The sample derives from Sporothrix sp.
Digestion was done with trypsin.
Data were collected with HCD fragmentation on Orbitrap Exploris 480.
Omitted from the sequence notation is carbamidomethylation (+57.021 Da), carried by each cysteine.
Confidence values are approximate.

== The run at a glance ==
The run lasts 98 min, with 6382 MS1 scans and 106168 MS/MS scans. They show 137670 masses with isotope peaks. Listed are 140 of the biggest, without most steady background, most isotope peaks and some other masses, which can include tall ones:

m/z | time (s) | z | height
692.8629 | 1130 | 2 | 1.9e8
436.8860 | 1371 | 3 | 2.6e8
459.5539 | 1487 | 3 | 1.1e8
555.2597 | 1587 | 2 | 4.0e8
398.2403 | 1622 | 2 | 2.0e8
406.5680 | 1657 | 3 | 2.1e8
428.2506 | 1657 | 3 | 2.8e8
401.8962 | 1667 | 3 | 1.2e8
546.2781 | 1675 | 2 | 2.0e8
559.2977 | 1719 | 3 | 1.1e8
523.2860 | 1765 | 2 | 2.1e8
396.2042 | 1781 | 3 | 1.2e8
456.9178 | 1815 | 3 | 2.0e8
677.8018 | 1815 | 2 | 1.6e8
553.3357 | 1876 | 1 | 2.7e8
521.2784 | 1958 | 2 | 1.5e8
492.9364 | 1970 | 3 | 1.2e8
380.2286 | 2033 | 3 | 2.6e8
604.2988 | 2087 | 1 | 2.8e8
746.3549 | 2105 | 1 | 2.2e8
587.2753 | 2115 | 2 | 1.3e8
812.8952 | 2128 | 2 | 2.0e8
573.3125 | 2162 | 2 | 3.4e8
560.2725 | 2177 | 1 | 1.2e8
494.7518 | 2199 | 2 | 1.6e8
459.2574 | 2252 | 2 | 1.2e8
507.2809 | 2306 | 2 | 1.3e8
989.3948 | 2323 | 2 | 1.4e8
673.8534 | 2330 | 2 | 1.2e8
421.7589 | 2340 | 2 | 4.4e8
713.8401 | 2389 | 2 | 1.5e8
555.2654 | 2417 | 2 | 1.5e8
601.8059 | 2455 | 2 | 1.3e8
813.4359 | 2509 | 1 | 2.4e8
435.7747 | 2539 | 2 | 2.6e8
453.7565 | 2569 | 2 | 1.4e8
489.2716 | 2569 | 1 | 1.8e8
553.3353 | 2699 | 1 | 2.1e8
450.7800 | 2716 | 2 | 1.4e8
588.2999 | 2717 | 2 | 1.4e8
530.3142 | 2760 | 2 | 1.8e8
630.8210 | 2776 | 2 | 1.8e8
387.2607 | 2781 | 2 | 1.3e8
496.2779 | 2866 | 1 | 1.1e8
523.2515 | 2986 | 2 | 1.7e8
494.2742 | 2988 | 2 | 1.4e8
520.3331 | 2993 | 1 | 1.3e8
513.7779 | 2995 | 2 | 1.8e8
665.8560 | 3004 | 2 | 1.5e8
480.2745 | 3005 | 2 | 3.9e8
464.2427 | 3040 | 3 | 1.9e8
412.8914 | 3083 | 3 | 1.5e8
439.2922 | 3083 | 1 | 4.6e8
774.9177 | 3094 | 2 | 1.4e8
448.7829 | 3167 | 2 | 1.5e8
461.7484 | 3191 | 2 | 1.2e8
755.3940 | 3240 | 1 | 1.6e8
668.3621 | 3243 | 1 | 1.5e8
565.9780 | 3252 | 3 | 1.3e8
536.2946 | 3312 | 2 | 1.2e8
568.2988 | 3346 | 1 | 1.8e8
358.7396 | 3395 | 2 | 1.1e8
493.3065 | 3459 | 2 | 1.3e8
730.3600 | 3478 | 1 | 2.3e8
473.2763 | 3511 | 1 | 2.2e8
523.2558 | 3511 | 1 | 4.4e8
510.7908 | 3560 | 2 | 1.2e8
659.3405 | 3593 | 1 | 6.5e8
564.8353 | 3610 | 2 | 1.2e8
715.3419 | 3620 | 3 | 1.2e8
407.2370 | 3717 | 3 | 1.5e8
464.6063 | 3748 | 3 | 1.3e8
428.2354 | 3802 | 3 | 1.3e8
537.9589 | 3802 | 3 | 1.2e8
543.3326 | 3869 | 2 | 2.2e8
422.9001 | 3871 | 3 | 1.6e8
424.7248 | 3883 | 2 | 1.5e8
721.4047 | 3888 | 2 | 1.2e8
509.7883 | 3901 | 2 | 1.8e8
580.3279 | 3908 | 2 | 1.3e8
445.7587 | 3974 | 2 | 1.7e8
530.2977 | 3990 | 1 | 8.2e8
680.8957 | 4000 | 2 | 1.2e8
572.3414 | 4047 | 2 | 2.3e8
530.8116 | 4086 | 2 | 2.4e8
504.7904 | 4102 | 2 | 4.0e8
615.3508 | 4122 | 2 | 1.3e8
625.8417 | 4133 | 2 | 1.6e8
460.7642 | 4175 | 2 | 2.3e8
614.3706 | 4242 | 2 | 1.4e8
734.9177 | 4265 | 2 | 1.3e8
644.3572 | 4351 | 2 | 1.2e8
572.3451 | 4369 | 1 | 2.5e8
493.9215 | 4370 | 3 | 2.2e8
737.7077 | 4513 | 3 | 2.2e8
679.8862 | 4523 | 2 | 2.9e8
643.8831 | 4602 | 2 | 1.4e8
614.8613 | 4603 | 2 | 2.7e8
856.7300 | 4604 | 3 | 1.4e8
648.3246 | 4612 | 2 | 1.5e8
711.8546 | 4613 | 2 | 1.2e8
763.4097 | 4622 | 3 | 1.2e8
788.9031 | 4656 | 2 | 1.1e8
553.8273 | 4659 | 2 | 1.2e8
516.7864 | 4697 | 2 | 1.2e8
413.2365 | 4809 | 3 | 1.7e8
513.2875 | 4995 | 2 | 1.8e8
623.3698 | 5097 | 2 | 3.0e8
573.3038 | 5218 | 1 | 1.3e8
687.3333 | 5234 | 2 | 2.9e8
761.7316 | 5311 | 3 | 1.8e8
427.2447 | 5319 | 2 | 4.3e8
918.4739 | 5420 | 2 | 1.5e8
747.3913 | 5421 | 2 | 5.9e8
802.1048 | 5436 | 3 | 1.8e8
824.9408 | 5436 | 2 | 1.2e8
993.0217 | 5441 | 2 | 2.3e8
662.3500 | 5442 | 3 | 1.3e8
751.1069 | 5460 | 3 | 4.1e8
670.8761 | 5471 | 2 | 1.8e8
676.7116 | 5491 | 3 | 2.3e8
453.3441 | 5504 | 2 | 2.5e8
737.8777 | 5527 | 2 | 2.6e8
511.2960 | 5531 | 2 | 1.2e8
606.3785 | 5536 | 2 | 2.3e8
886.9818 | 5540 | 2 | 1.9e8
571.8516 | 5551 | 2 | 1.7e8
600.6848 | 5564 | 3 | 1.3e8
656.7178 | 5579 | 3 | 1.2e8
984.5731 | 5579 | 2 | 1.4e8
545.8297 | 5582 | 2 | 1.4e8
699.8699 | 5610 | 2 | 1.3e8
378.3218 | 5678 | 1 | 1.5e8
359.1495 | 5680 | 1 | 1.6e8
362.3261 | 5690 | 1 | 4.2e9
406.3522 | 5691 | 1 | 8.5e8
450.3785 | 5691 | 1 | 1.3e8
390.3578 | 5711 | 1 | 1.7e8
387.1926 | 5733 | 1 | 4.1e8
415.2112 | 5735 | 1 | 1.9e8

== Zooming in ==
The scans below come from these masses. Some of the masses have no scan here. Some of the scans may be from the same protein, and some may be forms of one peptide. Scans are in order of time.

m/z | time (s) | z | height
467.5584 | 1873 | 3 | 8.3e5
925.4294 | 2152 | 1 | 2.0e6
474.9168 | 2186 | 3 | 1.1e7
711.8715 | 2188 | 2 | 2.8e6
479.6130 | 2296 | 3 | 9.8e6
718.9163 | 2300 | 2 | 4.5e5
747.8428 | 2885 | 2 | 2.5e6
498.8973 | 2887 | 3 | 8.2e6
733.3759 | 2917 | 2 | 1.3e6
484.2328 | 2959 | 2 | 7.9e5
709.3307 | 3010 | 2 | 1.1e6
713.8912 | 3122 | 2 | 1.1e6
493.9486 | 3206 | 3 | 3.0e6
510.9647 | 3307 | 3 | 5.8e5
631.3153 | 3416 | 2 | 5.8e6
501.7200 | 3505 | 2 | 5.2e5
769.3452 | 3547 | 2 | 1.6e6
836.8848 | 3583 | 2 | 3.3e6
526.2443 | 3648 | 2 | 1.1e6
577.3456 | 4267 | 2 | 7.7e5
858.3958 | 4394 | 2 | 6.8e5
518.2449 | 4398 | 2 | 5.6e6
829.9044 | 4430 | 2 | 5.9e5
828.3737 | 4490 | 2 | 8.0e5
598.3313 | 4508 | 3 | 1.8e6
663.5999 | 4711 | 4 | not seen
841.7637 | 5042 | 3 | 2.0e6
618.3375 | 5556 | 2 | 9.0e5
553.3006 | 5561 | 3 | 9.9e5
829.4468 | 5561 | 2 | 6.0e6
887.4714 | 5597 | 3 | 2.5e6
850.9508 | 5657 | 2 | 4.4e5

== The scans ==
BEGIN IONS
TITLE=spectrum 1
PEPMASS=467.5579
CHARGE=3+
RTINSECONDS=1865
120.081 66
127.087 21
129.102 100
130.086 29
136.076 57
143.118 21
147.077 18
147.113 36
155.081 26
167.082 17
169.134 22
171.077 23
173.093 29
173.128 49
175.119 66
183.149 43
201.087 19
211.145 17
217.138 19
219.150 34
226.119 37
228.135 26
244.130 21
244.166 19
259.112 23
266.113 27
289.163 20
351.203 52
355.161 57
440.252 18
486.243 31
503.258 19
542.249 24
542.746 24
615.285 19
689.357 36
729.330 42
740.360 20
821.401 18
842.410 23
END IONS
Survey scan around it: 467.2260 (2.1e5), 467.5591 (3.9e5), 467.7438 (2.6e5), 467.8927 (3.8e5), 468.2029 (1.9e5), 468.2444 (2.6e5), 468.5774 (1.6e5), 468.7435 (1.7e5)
Peaks accounted for: 173.09 a2; 175.12 y1; 201.09 b2; 486.24 y4; 542.25 y9-H2O++; 542.75 y9-NH3++; 615.29 y5; 729.33 y6; 842.41 y7
Candidate: EAVQMLNESSHR - 99%
Source protein: Cation-transporting ATPase 1 (SPF1, A0ABP0CN58, Sporothrix eucalyptigena)

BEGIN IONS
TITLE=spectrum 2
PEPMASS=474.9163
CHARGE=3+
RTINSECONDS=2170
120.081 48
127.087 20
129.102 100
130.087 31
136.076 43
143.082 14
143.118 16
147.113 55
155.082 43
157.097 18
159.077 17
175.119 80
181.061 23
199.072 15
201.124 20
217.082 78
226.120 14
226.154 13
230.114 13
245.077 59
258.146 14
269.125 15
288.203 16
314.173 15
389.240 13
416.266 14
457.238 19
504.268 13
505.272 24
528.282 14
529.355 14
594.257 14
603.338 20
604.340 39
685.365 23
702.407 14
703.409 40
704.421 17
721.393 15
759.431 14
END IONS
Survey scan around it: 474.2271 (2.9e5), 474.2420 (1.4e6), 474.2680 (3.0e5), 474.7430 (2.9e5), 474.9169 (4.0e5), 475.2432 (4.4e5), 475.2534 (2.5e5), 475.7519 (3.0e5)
Peaks accounted for: 129.10 y1-H2O; 130.09 y1-NH3; 147.11 y1; 269.13 b4; 457.24 y8++; 528.28 y10++; 685.37 y6
Candidate: GGPGVAADISHVNTK - 90%
Source protein: Malate dehydrogenase (MDH1, A0ABP0CN65, Sporothrix eucalyptigena)

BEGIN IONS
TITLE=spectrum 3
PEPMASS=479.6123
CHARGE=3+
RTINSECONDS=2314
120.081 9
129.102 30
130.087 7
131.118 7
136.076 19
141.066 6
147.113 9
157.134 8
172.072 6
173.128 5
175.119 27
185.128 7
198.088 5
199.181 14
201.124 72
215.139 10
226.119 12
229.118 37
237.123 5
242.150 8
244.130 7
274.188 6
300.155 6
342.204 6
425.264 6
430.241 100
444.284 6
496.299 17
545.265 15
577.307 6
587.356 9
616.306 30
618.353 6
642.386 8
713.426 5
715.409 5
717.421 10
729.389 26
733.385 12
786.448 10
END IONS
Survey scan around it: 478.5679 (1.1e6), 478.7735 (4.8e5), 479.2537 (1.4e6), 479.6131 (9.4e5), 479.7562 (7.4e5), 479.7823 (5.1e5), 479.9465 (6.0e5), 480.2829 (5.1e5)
Peaks accounted for: 175.12 y1; 215.14 a2; 425.26 y3; 496.30 y4
Candidate: ELLKPSSSVALHR - 90%
Source protein: 26S proteasome regulatory subunit 6B (RPT3, A0ABP0CIV0, Sporothrix eucalyptigena)

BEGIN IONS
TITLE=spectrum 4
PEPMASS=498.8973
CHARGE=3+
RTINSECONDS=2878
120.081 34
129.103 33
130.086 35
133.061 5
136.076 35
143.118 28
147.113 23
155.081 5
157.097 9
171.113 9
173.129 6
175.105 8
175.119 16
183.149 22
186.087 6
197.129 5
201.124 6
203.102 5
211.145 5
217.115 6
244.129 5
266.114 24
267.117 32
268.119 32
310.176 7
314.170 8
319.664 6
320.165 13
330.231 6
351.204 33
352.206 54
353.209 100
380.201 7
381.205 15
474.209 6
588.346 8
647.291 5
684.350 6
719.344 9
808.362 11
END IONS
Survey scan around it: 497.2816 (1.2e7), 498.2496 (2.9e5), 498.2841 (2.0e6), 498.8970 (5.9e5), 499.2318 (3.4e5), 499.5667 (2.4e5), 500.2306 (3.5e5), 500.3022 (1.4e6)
Peaks accounted for: 120.08 imm F; 129.10 y1-H2O; 130.09 y1-NH3; 136.08 imm Y; 147.11 y1; 175.11 a2; 203.10 b2; 310.18 y2; 719.34 y5
Candidate: TTSDENKFDFYK - 90%
Source protein: 26S proteasome regulatory subunit 6B (RPT3, A0ABP0CIV0, Sporothrix eucalyptigena)

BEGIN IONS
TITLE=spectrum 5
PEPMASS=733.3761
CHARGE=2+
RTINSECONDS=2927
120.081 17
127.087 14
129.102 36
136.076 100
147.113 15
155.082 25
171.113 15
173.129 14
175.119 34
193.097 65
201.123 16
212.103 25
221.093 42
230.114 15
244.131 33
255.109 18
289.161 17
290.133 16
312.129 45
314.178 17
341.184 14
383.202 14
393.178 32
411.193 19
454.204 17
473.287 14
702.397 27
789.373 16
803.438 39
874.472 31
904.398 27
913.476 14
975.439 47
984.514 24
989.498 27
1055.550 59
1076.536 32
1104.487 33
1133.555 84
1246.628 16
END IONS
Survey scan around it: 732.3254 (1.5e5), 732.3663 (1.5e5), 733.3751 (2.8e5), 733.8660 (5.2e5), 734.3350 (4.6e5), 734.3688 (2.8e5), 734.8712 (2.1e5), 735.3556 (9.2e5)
Peaks accounted for: 129.10 y1-H2O; 147.11 y1; 255.11 b3; 312.13 b4; 913.48 y8; 984.51 y9; 1055.55 y10
Candidate: [+43.0058]-GGPGVAADISHVNTK - 35%; something unlisted - 65%
Source protein: Malate dehydrogenase (MDH1, A0ABP0CN65, Sporothrix eucalyptigena), if the peptide is right

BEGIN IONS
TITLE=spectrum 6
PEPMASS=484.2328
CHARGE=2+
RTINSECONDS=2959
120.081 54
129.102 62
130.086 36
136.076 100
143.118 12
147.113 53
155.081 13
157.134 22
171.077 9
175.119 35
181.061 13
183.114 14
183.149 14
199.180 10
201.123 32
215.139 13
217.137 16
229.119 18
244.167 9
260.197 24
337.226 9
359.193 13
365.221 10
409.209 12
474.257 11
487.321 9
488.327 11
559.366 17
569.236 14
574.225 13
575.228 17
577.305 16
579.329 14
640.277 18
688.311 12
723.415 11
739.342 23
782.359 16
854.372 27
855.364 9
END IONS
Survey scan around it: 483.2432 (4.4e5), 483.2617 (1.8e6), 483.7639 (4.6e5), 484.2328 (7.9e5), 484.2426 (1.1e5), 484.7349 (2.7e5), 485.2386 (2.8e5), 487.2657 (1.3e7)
Peaks accounted for: 120.08 imm F; 129.10 y1-H2O; 130.09 y1-NH3; 147.11 y1; 201.12 a2; 229.12 b2; 409.21 y3; 569.24 y4; 640.28 y5; 688.31 b6-H2O; 739.34 y6; 854.37 y7
Candidate: IDVACFDK - 99%
Source protein: Cation-transporting ATPase 1 (SPF1, A0ABP0CN58, Sporothrix eucalyptigena)

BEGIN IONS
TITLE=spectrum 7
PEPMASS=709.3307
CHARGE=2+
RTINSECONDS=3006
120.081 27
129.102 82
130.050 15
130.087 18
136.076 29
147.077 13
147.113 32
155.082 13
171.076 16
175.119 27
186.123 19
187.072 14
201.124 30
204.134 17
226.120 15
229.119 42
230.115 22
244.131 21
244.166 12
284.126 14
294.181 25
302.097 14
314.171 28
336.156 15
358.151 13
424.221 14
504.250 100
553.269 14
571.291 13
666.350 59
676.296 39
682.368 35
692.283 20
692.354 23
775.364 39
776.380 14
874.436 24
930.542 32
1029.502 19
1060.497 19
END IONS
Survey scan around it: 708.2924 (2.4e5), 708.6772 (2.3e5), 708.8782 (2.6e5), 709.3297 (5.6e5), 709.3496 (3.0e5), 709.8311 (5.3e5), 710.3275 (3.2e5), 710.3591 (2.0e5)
Peaks accounted for: 129.10 y1-H2O; 130.09 y1-NH3; 147.11 y1; 201.12 a2; 229.12 b2; 302.10 internal-DEG; 504.25 y4; 676.30 y6; 775.36 y7; 874.44 y8; 1060.50 y10
Candidate: LDEGEVVGDPMEK - 99%
Source protein: a variant or close relative of Cation-transporting ATPase 1 (SPF1, A0ABP0CN58, Sporothrix eucalyptigena)

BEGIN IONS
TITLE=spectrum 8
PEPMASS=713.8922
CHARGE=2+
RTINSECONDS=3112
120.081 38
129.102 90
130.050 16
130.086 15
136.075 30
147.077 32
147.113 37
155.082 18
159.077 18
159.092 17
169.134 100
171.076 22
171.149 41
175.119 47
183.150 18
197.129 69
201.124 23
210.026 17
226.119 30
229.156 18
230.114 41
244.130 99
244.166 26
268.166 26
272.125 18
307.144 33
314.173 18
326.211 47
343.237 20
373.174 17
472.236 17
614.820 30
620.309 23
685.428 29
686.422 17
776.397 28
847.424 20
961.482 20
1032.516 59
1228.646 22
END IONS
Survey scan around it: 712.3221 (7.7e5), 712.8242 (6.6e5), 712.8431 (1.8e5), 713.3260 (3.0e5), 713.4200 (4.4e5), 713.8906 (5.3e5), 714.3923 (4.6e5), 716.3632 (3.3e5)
Peaks accounted for: 129.10 y1-H2O; 130.09 y1-NH3; 147.11 y1; 171.15 a2; 268.17 internal-PVA; 307.14 y2; 314.17 internal-AEI; 472.24 y9-H2O++; 614.82 y12++; 620.31 y5; 776.40 y7; 961.48 y9; 1032.52 y10; 1228.65 y12
Candidate: VVPVANAGVAEICK - 99%
Source protein: Cation-transporting ATPase 1 (SPF1, A0ABP0CN58, Sporothrix eucalyptigena)

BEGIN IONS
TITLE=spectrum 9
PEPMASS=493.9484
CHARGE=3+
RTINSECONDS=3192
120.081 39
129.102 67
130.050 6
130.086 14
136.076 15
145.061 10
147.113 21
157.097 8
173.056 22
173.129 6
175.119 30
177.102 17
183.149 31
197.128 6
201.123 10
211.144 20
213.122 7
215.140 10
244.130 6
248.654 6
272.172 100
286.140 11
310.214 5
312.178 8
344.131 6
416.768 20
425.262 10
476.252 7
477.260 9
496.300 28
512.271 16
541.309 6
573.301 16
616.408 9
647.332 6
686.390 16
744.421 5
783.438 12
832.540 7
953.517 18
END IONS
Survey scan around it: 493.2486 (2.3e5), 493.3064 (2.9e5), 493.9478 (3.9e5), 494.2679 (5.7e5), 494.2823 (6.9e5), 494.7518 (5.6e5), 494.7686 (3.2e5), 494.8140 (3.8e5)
Compared with scan 3, this peptide measures about 43.01 Da heavier. Recurring here: scan 3's y1, y3 and y4.
Peaks accounted for: 145.06 a1; 173.06 b1; 175.12 y1; 248.65 y4++; 286.14 b2; 312.18 y2; 425.26 y3; 477.26 y9++; 496.30 y4; 541.31 y10++; 953.52 y9
Candidate: [+43.0058]-ELLKPSSSVALHR - 85%; something unlisted - 15%
Source protein: 26S proteasome regulatory subunit 6B (RPT3, A0ABP0CIV0, Sporothrix eucalyptigena)

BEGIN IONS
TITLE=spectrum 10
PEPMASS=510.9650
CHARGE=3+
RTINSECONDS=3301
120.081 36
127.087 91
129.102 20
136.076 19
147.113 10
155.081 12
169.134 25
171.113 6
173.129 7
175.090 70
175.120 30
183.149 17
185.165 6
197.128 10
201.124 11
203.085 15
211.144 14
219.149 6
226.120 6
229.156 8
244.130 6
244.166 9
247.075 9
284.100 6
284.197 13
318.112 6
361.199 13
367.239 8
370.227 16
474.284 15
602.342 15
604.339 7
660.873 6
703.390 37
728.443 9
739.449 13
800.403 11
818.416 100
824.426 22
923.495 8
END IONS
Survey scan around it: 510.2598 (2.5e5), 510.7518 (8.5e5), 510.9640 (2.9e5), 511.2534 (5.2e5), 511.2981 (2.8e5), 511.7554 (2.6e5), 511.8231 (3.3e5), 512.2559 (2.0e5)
Peaks accounted for: 175.12 y1; 183.15 a2; 211.14 b2; 604.34 y13++; 660.87 y14++; 728.44 y8
Candidate: LPLVGGHEGAGVVVAR - 90%
Source protein: alcohol dehydrogenase (ADH1_2, A0ABP0BY35, Sporothrix eucalyptigena)
Probably co-isolated: AMDTQLWR/2 at m/z 510.75, with 203.09 b2; 318.11 b3; 361.20 y2; 474.28 y3; 602.34 y4; 703.39 y5; 818.42 y6

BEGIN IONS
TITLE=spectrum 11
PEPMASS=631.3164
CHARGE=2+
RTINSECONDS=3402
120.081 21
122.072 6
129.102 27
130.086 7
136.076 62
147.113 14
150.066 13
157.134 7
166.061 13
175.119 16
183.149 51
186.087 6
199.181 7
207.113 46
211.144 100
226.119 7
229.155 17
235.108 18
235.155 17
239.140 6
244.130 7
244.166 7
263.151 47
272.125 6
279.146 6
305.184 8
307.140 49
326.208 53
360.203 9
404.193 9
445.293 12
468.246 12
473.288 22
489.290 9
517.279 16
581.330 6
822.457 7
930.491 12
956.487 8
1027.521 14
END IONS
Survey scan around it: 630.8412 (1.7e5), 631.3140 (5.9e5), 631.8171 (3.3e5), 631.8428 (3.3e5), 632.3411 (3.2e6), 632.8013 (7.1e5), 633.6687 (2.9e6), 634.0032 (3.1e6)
Peaks accounted for: 120.08 imm F; 129.10 y1-H2O; 130.09 y1-NH3; 136.08 imm Y; 147.11 y1; 207.11 a2; 235.11 b2; 305.18 y3; 468.25 y4; 581.33 y5; 956.49 y8; 1027.52 y9
Candidate: AYANNFLYSAK - 99%
Source protein: NADH dehydrogenase [ubiquinone] iron-sulfur protein 4, mitochondrial (NdufS4, A0ABP0AVE1, Sporothrix eucalyptigena)

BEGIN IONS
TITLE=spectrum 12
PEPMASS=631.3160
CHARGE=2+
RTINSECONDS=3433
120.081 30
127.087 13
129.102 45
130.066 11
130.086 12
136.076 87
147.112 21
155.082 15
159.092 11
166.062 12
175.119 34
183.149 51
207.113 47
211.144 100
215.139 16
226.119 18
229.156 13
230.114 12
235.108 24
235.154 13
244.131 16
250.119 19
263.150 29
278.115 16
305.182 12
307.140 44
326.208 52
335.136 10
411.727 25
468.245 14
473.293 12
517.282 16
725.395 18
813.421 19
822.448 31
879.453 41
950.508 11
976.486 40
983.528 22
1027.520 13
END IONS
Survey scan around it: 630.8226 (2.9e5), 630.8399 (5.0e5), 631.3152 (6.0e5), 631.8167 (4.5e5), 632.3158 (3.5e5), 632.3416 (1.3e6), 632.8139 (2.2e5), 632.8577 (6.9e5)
Same precursor as scan 11. Shared peaks include scan 11's b2, y1, y3, y4 and y9.
Peaks accounted for: 120.08 imm F; 129.10 y1-H2O; 130.09 y1-NH3; 136.08 imm Y; 147.11 y1; 207.11 a2; 235.11 b2; 305.18 y3; 468.25 y4; 1027.52 y9
Candidate: AYANNFLYSAK - 90%
Source protein: NADH dehydrogenase [ubiquinone] iron-sulfur protein 4, mitochondrial (NdufS4, A0ABP0AVE1, Sporothrix eucalyptigena)

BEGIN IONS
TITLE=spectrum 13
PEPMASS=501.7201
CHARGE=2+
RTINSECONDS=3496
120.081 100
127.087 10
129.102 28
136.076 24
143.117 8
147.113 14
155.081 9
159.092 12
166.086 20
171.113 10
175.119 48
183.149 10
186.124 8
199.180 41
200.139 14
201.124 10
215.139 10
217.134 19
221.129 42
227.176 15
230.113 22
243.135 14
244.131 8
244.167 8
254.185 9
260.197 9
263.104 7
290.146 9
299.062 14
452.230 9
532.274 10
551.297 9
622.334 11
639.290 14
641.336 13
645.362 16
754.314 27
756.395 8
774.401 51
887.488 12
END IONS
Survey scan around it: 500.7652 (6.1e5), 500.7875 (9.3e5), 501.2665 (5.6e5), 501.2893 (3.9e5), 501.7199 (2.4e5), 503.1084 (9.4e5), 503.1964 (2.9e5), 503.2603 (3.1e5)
Peaks accounted for: 120.08 imm F; 136.08 imm Y; 159.09 imm W; 175.12 y1; 221.13 a2; 290.15 y2; 639.29 y4; 754.31 y5
Candidate: TFDYWDR - 95%
Source protein: CWF complex protein sap62 (sap62, A0ABP0D452, Sporothrix eucalyptigena)

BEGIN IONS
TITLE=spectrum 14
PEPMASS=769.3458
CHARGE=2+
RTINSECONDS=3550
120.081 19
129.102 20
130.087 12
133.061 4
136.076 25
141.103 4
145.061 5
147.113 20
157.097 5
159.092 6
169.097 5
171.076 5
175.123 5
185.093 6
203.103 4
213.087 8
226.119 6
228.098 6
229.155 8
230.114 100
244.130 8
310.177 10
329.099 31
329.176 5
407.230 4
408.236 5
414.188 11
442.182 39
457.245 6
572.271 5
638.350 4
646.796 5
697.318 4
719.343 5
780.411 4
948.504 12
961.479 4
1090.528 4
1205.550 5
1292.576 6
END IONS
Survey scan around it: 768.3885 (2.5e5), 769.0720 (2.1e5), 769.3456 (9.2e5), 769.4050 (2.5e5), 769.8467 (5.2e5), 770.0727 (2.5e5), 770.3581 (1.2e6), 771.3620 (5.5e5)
Compared with scan 4, the neutral mass is about 43.01 Da heavier. The peaks in common include scan 4's y1, y2 and y5.
Peaks accounted for: 120.08 imm F; 129.10 y1-H2O; 130.09 y1-NH3; 136.08 imm Y; 145.06 b1; 147.11 y1; 228.10 b2-H2O; 310.18 y2; 457.25 y3; 572.27 y4; 646.80 y10++; 697.32 y11++; 719.34 y5; 961.48 y7; 1090.53 y8; 1205.55 y9; 1292.58 y10
Candidate: [+43.0058]-TTSDENKFDFYK - 90%
Source protein: 26S proteasome regulatory subunit 6B (RPT3, A0ABP0CIV0, Sporothrix eucalyptigena)

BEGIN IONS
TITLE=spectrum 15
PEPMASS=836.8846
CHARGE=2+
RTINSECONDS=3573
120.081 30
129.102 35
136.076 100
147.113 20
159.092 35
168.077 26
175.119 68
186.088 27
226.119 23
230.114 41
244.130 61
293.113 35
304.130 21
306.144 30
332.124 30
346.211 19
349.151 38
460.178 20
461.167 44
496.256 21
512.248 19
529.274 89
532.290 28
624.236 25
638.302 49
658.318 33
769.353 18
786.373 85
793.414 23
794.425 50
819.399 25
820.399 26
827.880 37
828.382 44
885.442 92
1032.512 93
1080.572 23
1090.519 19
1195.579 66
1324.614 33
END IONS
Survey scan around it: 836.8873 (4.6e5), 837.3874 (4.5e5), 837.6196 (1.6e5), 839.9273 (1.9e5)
Peaks accounted for: 120.08 imm F; 136.08 imm Y; 168.08 b2-H2O; 175.12 y1; 186.09 b2; 226.12 internal-PQ; 293.11 internal-YE; 332.12 b3-NH3; 349.15 b3; 460.18 b4-H2O; 461.17 b4-NH3; 512.25 y4-NH3; 529.27 y4; 624.24 b5-NH3; 658.32 y5; 769.35 y6-NH3; 786.37 y6; 827.88 precursor-H2O++; 828.38 precursor-H2O++ 13C; 885.44 y7; 1032.51 y8; 1195.58 y9; 1324.61 y10
Candidate: QGYEYFVQEPQER - 99%
Source protein: NADH dehydrogenase [ubiquinone] iron-sulfur protein 4, mitochondrial (NdufS4, A0ABP0AVE1, Sporothrix eucalyptigena)

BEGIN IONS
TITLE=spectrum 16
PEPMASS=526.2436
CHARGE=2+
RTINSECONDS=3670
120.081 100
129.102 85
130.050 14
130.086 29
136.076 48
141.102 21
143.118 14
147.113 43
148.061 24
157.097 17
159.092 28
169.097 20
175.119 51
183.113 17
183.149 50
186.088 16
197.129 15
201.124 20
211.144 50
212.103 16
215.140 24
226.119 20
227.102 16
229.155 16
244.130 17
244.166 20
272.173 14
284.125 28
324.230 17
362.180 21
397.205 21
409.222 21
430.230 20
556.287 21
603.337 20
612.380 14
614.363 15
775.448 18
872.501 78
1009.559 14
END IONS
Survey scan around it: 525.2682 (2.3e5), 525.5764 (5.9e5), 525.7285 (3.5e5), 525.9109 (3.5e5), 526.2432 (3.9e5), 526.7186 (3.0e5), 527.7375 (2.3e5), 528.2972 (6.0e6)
Peaks accounted for: 129.10 y1-H2O; 130.09 y1-NH3; 147.11 y1; 159.09 imm W; 603.34 y5
Candidate: M[+15.9949]DWDVLEK - 90%
Source protein: NADH dehydrogenase [ubiquinone] iron-sulfur protein 4, mitochondrial (NdufS4, A0ABP0AVE1, Sporothrix eucalyptigena)

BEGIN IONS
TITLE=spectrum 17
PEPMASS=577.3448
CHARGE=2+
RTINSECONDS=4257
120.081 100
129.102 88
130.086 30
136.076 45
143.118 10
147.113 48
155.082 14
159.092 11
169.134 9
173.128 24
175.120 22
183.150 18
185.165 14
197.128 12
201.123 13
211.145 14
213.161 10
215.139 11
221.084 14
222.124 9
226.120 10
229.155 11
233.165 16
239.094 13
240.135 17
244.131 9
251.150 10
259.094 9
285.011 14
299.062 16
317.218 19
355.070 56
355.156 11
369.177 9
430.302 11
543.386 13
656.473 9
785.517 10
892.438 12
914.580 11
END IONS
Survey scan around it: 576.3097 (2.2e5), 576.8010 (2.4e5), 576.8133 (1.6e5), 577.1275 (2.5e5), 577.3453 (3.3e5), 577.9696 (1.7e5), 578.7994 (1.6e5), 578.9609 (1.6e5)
Peaks accounted for: 129.10 y1-H2O; 130.09 y1-NH3; 147.11 y1; 222.12 b2-H2O; 240.14 b2; 317.22 y3; 369.18 b3; 430.30 y4; 543.39 y5; 656.47 y6; 785.52 y7
Candidate: [-17.0265]-QKEEILLGLK - 99%
Source protein: Cation-transporting ATPase 1 (SPF1, A0ABP0CN58, Sporothrix eucalyptigena)

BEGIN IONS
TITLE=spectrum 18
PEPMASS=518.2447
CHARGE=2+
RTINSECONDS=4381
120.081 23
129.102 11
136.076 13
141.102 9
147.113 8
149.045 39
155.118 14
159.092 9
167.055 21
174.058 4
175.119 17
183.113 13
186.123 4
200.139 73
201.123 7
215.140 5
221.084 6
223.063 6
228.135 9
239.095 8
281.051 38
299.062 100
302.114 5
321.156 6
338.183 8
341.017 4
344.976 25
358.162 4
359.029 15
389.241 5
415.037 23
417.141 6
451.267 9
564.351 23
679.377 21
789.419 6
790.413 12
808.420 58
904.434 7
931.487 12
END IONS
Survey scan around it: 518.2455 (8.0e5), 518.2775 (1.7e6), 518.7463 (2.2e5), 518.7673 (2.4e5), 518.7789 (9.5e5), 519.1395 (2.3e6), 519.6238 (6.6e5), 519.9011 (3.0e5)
Peaks accounted for: 129.10 y1-H2O; 147.11 y1; 159.09 imm W; 389.24 y3; 789.42 y6; 904.43 y7
Candidate: MDWDVLEK - 90%
Source protein: NADH dehydrogenase [ubiquinone] iron-sulfur protein 4, mitochondrial (NdufS4, A0ABP0AVE1, Sporothrix eucalyptigena)

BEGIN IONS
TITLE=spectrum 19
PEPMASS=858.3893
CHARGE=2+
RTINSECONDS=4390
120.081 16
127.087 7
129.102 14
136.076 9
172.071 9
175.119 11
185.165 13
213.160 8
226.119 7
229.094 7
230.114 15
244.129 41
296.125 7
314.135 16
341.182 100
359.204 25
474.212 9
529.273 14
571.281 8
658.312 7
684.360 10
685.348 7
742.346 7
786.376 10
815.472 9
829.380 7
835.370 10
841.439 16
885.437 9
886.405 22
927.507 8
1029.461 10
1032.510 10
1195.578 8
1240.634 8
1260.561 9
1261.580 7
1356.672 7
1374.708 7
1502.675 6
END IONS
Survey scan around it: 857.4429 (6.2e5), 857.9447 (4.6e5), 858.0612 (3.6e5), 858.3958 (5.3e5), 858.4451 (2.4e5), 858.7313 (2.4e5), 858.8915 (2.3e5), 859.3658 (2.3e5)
Relative to scan 15, the neutral mass is about 43.01 Da heavier. The peaks in common include scan 15's y1, y4, y5, y6, y7, y8 and y9. Shifted by that mass: that scan's b2 to 229.09.
Peaks accounted for: 120.08 imm F; 136.08 imm Y; 172.07 b1; 175.12 y1; 229.09 b2; 529.27 y4; 658.31 y5; 786.38 y6; 885.44 y7; 1032.51 y8; 1195.58 y9
Candidate: [+43.0058]-QGYEYFVQEPQER - 90%
Source protein: NADH dehydrogenase [ubiquinone] iron-sulfur protein 4, mitochondrial (NdufS4, A0ABP0AVE1, Sporothrix eucalyptigena)

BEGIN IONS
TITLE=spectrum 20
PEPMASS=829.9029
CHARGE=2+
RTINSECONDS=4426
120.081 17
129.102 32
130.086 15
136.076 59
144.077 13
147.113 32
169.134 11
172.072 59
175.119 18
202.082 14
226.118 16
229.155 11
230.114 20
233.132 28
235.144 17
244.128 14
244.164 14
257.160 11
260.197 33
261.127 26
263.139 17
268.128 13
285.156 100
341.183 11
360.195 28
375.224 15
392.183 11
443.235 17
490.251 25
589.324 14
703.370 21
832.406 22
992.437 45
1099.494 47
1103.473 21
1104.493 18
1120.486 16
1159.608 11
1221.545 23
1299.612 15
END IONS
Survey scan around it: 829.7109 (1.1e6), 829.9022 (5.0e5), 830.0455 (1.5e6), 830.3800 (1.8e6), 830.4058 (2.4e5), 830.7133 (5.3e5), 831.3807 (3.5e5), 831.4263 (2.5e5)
Peaks accounted for: 120.08 imm F; 129.10 y1-H2O; 130.09 y1-NH3; 136.08 imm Y; 147.11 y1; 233.13 a2; 261.13 b2; 360.20 b3; 443.24 b4-H2O; 1099.49 y9; 1299.61 y11
Candidate: M[+15.9949]LVTVPADYEETFK - 90%
Source protein: Cation-transporting ATPase 1 (SPF1, A0ABP0CN58, Sporothrix eucalyptigena)

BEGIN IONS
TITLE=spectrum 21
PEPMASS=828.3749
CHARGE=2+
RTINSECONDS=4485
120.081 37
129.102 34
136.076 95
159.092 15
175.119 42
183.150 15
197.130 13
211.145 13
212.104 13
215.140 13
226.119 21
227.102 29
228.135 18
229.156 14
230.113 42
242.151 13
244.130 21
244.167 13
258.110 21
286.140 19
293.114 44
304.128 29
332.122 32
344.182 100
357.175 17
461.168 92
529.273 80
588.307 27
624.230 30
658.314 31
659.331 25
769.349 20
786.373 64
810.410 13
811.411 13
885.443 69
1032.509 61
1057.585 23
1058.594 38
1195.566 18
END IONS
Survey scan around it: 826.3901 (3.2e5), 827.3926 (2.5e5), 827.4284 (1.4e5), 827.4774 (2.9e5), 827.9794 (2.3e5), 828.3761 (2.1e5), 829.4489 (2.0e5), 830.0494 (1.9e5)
Compared with scan 15, the neutral mass is about 17.02 Da lighter. The peaks in common include that scan's y1, y4, y5, y6, y7, y8 and y9. Shifted by that mass: scan 15's b3 to 332.12.
Peaks accounted for: 120.08 imm F; 136.08 imm Y; 175.12 y1; 226.12 internal-PQ; 227.10 internal-EP; 228.14 internal-VQ; 230.11 internal-QE-CO; 258.11 internal-QE; 293.11 internal-YE; 304.13 a3; 332.12 b3; 357.18 internal-VQE; 461.17 b4; 529.27 y4; 624.23 b5; 658.31 y5; 769.35 y6-NH3; 786.37 y6; 885.44 y7; 1032.51 y8; 1195.57 y9
Candidate: [-17.0265]-QGYEYFVQEPQER - 99%
Source protein: NADH dehydrogenase [ubiquinone] iron-sulfur protein 4, mitochondrial (NdufS4, A0ABP0AVE1, Sporothrix eucalyptigena)

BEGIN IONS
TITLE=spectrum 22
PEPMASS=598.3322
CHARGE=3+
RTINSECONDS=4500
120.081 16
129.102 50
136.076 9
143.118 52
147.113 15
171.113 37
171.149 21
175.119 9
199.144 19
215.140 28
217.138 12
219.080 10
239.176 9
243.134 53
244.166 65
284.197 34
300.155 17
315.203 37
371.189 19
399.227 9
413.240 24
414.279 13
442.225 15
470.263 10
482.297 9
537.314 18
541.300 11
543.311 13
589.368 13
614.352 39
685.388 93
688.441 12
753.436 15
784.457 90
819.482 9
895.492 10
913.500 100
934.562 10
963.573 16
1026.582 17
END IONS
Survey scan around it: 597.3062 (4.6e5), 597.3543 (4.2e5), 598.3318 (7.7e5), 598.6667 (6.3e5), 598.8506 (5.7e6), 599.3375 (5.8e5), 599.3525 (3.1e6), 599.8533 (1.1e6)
Peaks accounted for: 171.15 a2; 175.12 y1; 199.14 b2; 753.44 y7; 963.57 y9
Candidate: VVMITGDNPLTAVHVAR - 90%
Source protein: Cation-transporting ATPase 1 (SPF1, A0ABP0CN58, Sporothrix eucalyptigena)
Probably co-isolated: GLIEVAAEVAPK/2 at m/z 598.85, with 147.11 y1; 171.11 b2; 244.17 y2; 284.20 b3; 315.20 y3; 413.24 b4; 543.31 y5; 614.35 y6; 685.39 y7; 784.46 y8; 913.50 y9; 1026.58 y10

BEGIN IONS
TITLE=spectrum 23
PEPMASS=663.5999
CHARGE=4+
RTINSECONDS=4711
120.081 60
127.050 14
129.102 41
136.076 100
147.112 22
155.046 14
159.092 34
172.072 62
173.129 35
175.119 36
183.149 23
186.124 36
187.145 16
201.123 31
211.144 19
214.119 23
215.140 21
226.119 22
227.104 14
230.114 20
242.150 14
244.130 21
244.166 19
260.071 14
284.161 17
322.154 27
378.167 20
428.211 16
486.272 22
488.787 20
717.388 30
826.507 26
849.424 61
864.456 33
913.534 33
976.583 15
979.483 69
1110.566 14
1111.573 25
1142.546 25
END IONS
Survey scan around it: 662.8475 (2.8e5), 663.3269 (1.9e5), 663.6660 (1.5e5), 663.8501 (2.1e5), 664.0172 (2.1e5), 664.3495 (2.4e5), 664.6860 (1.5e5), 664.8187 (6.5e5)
Peaks accounted for: 136.08 imm Y; 175.12 y1; 1110.57 b18++
Candidate: KLQGQLEYIQLQEEYIKDEQR - 60%; something unlisted - 40%
Source protein: 26S proteasome regulatory subunit 6B (RPT3, A0ABP0CIV0, Sporothrix eucalyptigena), if the peptide is right

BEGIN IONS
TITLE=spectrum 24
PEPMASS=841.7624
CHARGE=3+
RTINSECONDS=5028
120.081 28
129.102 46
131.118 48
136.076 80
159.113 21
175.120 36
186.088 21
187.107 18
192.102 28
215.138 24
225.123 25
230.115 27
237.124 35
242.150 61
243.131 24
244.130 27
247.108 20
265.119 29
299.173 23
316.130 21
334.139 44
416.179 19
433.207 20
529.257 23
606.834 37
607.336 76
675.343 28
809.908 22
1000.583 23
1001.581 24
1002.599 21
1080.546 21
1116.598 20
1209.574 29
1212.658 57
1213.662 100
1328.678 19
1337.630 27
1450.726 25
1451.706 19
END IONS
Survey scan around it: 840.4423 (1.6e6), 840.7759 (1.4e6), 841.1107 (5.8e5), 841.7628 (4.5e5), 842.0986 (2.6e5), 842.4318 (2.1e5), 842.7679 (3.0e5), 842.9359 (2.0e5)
Peaks accounted for: 136.08 imm Y; 175.12 y1; 225.12 b2-NH3; 242.15 b2; 265.12 y4-H2O++; 299.17 b3; 675.34 y5; 1080.55 y8; 1209.57 y9; 1337.63 y10; 1450.73 y11
Candidate: LQGQLEYIQLQEEYIKDEQR - 90%
Source protein: 26S proteasome regulatory subunit 6B (RPT3, A0ABP0CIV0, Sporothrix eucalyptigena)

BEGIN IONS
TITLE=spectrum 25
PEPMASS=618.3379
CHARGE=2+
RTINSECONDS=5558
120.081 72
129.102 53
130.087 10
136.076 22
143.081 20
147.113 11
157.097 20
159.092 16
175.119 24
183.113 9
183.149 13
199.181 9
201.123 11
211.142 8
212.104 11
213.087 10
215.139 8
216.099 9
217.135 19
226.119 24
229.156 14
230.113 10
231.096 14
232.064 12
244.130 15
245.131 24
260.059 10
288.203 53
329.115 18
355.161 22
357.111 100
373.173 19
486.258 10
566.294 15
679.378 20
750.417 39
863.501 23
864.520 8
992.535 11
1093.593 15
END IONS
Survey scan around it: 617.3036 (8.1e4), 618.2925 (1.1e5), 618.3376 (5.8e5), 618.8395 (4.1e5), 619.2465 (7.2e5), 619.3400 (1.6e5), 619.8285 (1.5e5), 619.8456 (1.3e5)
Peaks accounted for: 136.08 imm Y; 143.08 b1; 175.12 y1; 226.12 b2-H2O; 244.13 b2; 288.20 y2; 355.16 b3-H2O; 373.17 b3; 486.26 b4; 566.29 y4; 679.38 y5; 750.42 y6; 863.50 y7; 992.54 y8; 1093.59 y9
Candidate: [+43.0058]-VTELALYDIR - 85%; something unlisted - 15%
Source protein: Malate dehydrogenase (MDH1, A0ABP0CN65, Sporothrix eucalyptigena)

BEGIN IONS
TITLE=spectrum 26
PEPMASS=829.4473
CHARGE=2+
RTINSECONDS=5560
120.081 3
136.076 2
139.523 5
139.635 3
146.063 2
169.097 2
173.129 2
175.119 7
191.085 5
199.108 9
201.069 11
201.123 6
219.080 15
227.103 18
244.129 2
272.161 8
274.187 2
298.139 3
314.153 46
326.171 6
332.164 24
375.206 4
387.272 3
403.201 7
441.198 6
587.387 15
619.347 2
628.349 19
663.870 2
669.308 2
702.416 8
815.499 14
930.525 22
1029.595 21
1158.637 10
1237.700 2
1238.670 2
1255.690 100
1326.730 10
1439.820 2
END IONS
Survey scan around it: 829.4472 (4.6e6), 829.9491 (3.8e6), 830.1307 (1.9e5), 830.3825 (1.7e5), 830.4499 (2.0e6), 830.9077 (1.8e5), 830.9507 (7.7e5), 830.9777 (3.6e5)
Peaks accounted for: 169.10 internal-AP; 173.13 internal-SL-CO; 175.12 y1; 191.09 a2; 199.11 internal-PE-CO; 201.07 b2-H2O; 201.12 internal-SL; 219.08 b2; 227.10 internal-PE; 272.16 internal-SLA; 274.19 y2; 298.14 internal-APE; 314.15 b3-H2O; 326.17 internal-PEV; 332.16 b3; 375.21 a4; 387.27 y3; 403.20 b4; 441.20 internal-PEVD; 587.39 y5; 619.35 y11-H2O++; 628.35 y11++; 663.87 y12++; 669.31 internal-PEVDLD; 702.42 y6; 815.50 y7; 930.53 y8; 1029.60 y9; 1158.64 y10; 1238.67 y11-NH3; 1255.69 y11; 1326.73 y12; 1439.82 y13
Candidate: MSLAPEVDLDSLIVR - 99%
Source protein: 26S proteasome regulatory subunit 6B (RPT3, A0ABP0CIV0, Sporothrix eucalyptigena)

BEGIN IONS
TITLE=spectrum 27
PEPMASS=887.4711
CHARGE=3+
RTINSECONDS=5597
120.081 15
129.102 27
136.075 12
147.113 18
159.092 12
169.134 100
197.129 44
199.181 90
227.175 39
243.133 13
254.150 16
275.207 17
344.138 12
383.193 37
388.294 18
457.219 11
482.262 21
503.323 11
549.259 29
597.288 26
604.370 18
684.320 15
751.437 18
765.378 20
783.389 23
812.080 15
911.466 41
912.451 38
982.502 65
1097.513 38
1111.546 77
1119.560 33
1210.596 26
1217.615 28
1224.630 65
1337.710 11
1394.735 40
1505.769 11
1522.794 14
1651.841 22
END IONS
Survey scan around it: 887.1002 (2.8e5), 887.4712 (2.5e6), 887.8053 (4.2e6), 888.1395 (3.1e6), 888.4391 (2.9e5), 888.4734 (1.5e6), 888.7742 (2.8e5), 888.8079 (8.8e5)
Peaks accounted for: 120.08 imm F; 129.10 y1-H2O; 147.11 y1; 199.18 a2; 227.18 b2; 243.13 internal-LE; 275.21 y2; 388.29 y3; 503.32 y4; 604.37 y5; 751.44 y6; 812.08 y22+++; 911.47 y7; 982.50 y8; 1111.55 y9; 1217.62 y22++; 1224.63 y10; 1337.71 y11; 1394.74 y12; 1505.77 y13-NH3; 1522.79 y13; 1651.84 y14
Candidate: ILP[+15.9949]VGEVDAVEQGLLEACFTDLKK - 30%; something unlisted - 70%
Source protein: Malate dehydrogenase (MDH1, A0ABP0CN65, Sporothrix eucalyptigena), if the peptide is right

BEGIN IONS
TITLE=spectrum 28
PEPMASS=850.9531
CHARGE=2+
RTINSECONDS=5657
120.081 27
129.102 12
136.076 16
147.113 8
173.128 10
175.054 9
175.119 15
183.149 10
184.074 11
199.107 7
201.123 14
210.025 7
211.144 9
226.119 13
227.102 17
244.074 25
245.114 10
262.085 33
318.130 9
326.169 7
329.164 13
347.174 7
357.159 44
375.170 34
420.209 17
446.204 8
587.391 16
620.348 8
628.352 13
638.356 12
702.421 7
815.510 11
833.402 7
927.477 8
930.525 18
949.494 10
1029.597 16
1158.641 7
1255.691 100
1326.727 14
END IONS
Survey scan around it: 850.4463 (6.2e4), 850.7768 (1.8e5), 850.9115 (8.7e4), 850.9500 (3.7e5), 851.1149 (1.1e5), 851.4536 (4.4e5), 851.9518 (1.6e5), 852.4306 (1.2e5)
Relative to scan 26, the neutral mass is about 43.01 Da heavier. Shared peaks include scan 26's y6, y7, y8, y9, y10, y11, y11++ and y12. Moved by the same mass: scan 26's b2 to 262.09, b3 to 375.17, b4 to 446.20.
Peaks accounted for: 173.13 internal-SL-CO; 175.05 b1; 175.12 y1; 199.11 internal-PE-CO; 201.12 internal-SL; 227.10 internal-PE; 244.07 b2-H2O; 262.09 b2; 326.17 internal-PEV; 347.17 a3; 357.16 b3-H2O; 375.17 b3; 446.20 b4; 587.39 y5; 628.35 y11++; 702.42 y6; 815.51 y7; 930.53 y8; 1029.60 y9; 1158.64 y10; 1255.69 y11; 1326.73 y12
Candidate: [+43.0058]-MSLAPEVDLDSLIVR - 85%; something unlisted - 15%
Source protein: 26S proteasome regulatory subunit 6B (RPT3, A0ABP0CIV0, Sporothrix eucalyptigena)

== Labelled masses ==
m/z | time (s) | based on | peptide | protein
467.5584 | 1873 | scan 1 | EAVQMLNESSHR | SPF1
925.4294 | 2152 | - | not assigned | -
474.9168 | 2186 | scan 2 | GGPGVAADISHVNTK | MDH1
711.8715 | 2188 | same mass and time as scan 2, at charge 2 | GGPGVAADISHVNTK | MDH1
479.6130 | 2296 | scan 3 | ELLKPSSSVALHR | RPT3
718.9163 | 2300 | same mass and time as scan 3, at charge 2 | ELLKPSSSVALHR | RPT3
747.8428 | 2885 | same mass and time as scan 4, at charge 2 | TTSDENKFDFYK | RPT3
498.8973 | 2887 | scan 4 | TTSDENKFDFYK | RPT3
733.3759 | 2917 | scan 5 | [+43.0058]-GGPGVAADISHVNTK (only a guess) | MDH1, if the peptide is right
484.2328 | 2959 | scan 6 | IDVACFDK | SPF1
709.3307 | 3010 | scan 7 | LDEGEVVGDPMEK | a variant or close relative of SPF1
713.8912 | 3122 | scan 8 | VVPVANAGVAEICK | SPF1
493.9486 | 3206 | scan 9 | [+43.0058]-ELLKPSSSVALHR | RPT3
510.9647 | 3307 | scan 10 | LPLVGGHEGAGVVVAR | alcohol dehydrogenase (A0ABP0BY35)
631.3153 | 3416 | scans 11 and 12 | AYANNFLYSAK | NdufS4
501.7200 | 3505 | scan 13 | TFDYWDR | sap62
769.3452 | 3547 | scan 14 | [+43.0058]-TTSDENKFDFYK | RPT3
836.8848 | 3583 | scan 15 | QGYEYFVQEPQER | NdufS4
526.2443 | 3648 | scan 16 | M[+15.9949]DWDVLEK | NdufS4
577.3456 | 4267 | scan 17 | [-17.0265]-QKEEILLGLK | SPF1
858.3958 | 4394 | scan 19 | [+43.0058]-QGYEYFVQEPQER | NdufS4
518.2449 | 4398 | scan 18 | MDWDVLEK | NdufS4
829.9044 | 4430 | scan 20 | M[+15.9949]LVTVPADYEETFK | SPF1
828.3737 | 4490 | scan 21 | [-17.0265]-QGYEYFVQEPQER | NdufS4
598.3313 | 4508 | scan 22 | VVMITGDNPLTAVHVAR | SPF1
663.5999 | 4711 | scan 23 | KLQGQLEYIQLQEEYIKDEQR (uncertain) | RPT3, if the peptide is right
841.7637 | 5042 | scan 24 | LQGQLEYIQLQEEYIKDEQR | RPT3
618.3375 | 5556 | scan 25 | [+43.0058]-VTELALYDIR | MDH1
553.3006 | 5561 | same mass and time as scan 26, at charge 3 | MSLAPEVDLDSLIVR | RPT3
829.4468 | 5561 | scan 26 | MSLAPEVDLDSLIVR | RPT3
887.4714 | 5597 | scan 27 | ILP[+15.9949]VGEVDAVEQGLLEACFTDLKK (only a guess) | MDH1, if the peptide is right
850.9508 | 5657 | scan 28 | [+43.0058]-MSLAPEVDLDSLIVR | RPT3

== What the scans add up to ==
- Scans 1, 6, 7, 8, 17, 20 and 22: 7 peptides of Cation-transporting ATPase 1 (SPF1, A0ABP0CN58, Sporothrix eucalyptigena) or of its close relatives.
- Scans 2 and 25: 2 peptides of Malate dehydrogenase (MDH1, A0ABP0CN65, Sporothrix eucalyptigena). These scans cover residues 44-68 of its 335 residues. Scans 5 and 27 may belong here too.
- Scans 3, 4, 9, 14, 24, 26 and 28: 4 peptides of 26S proteasome regulatory subunit 6B (RPT3, A0ABP0CIV0, Sporothrix eucalyptigena). These scans cover residues 45-64, 120-132, 351-365 and 408-419 of its 419 residues. Scan 23 may belong here too.
- Scans 11, 12, 15, 16, 18, 19 and 21: 3 peptides of NADH dehydrogenase [ubiquinone] iron-sulfur protein 4, mitochondrial (NdufS4, A0ABP0AVE1, Sporothrix eucalyptigena). These scans cover residues 134-141, 179-191 and 197-207 of its 215 residues.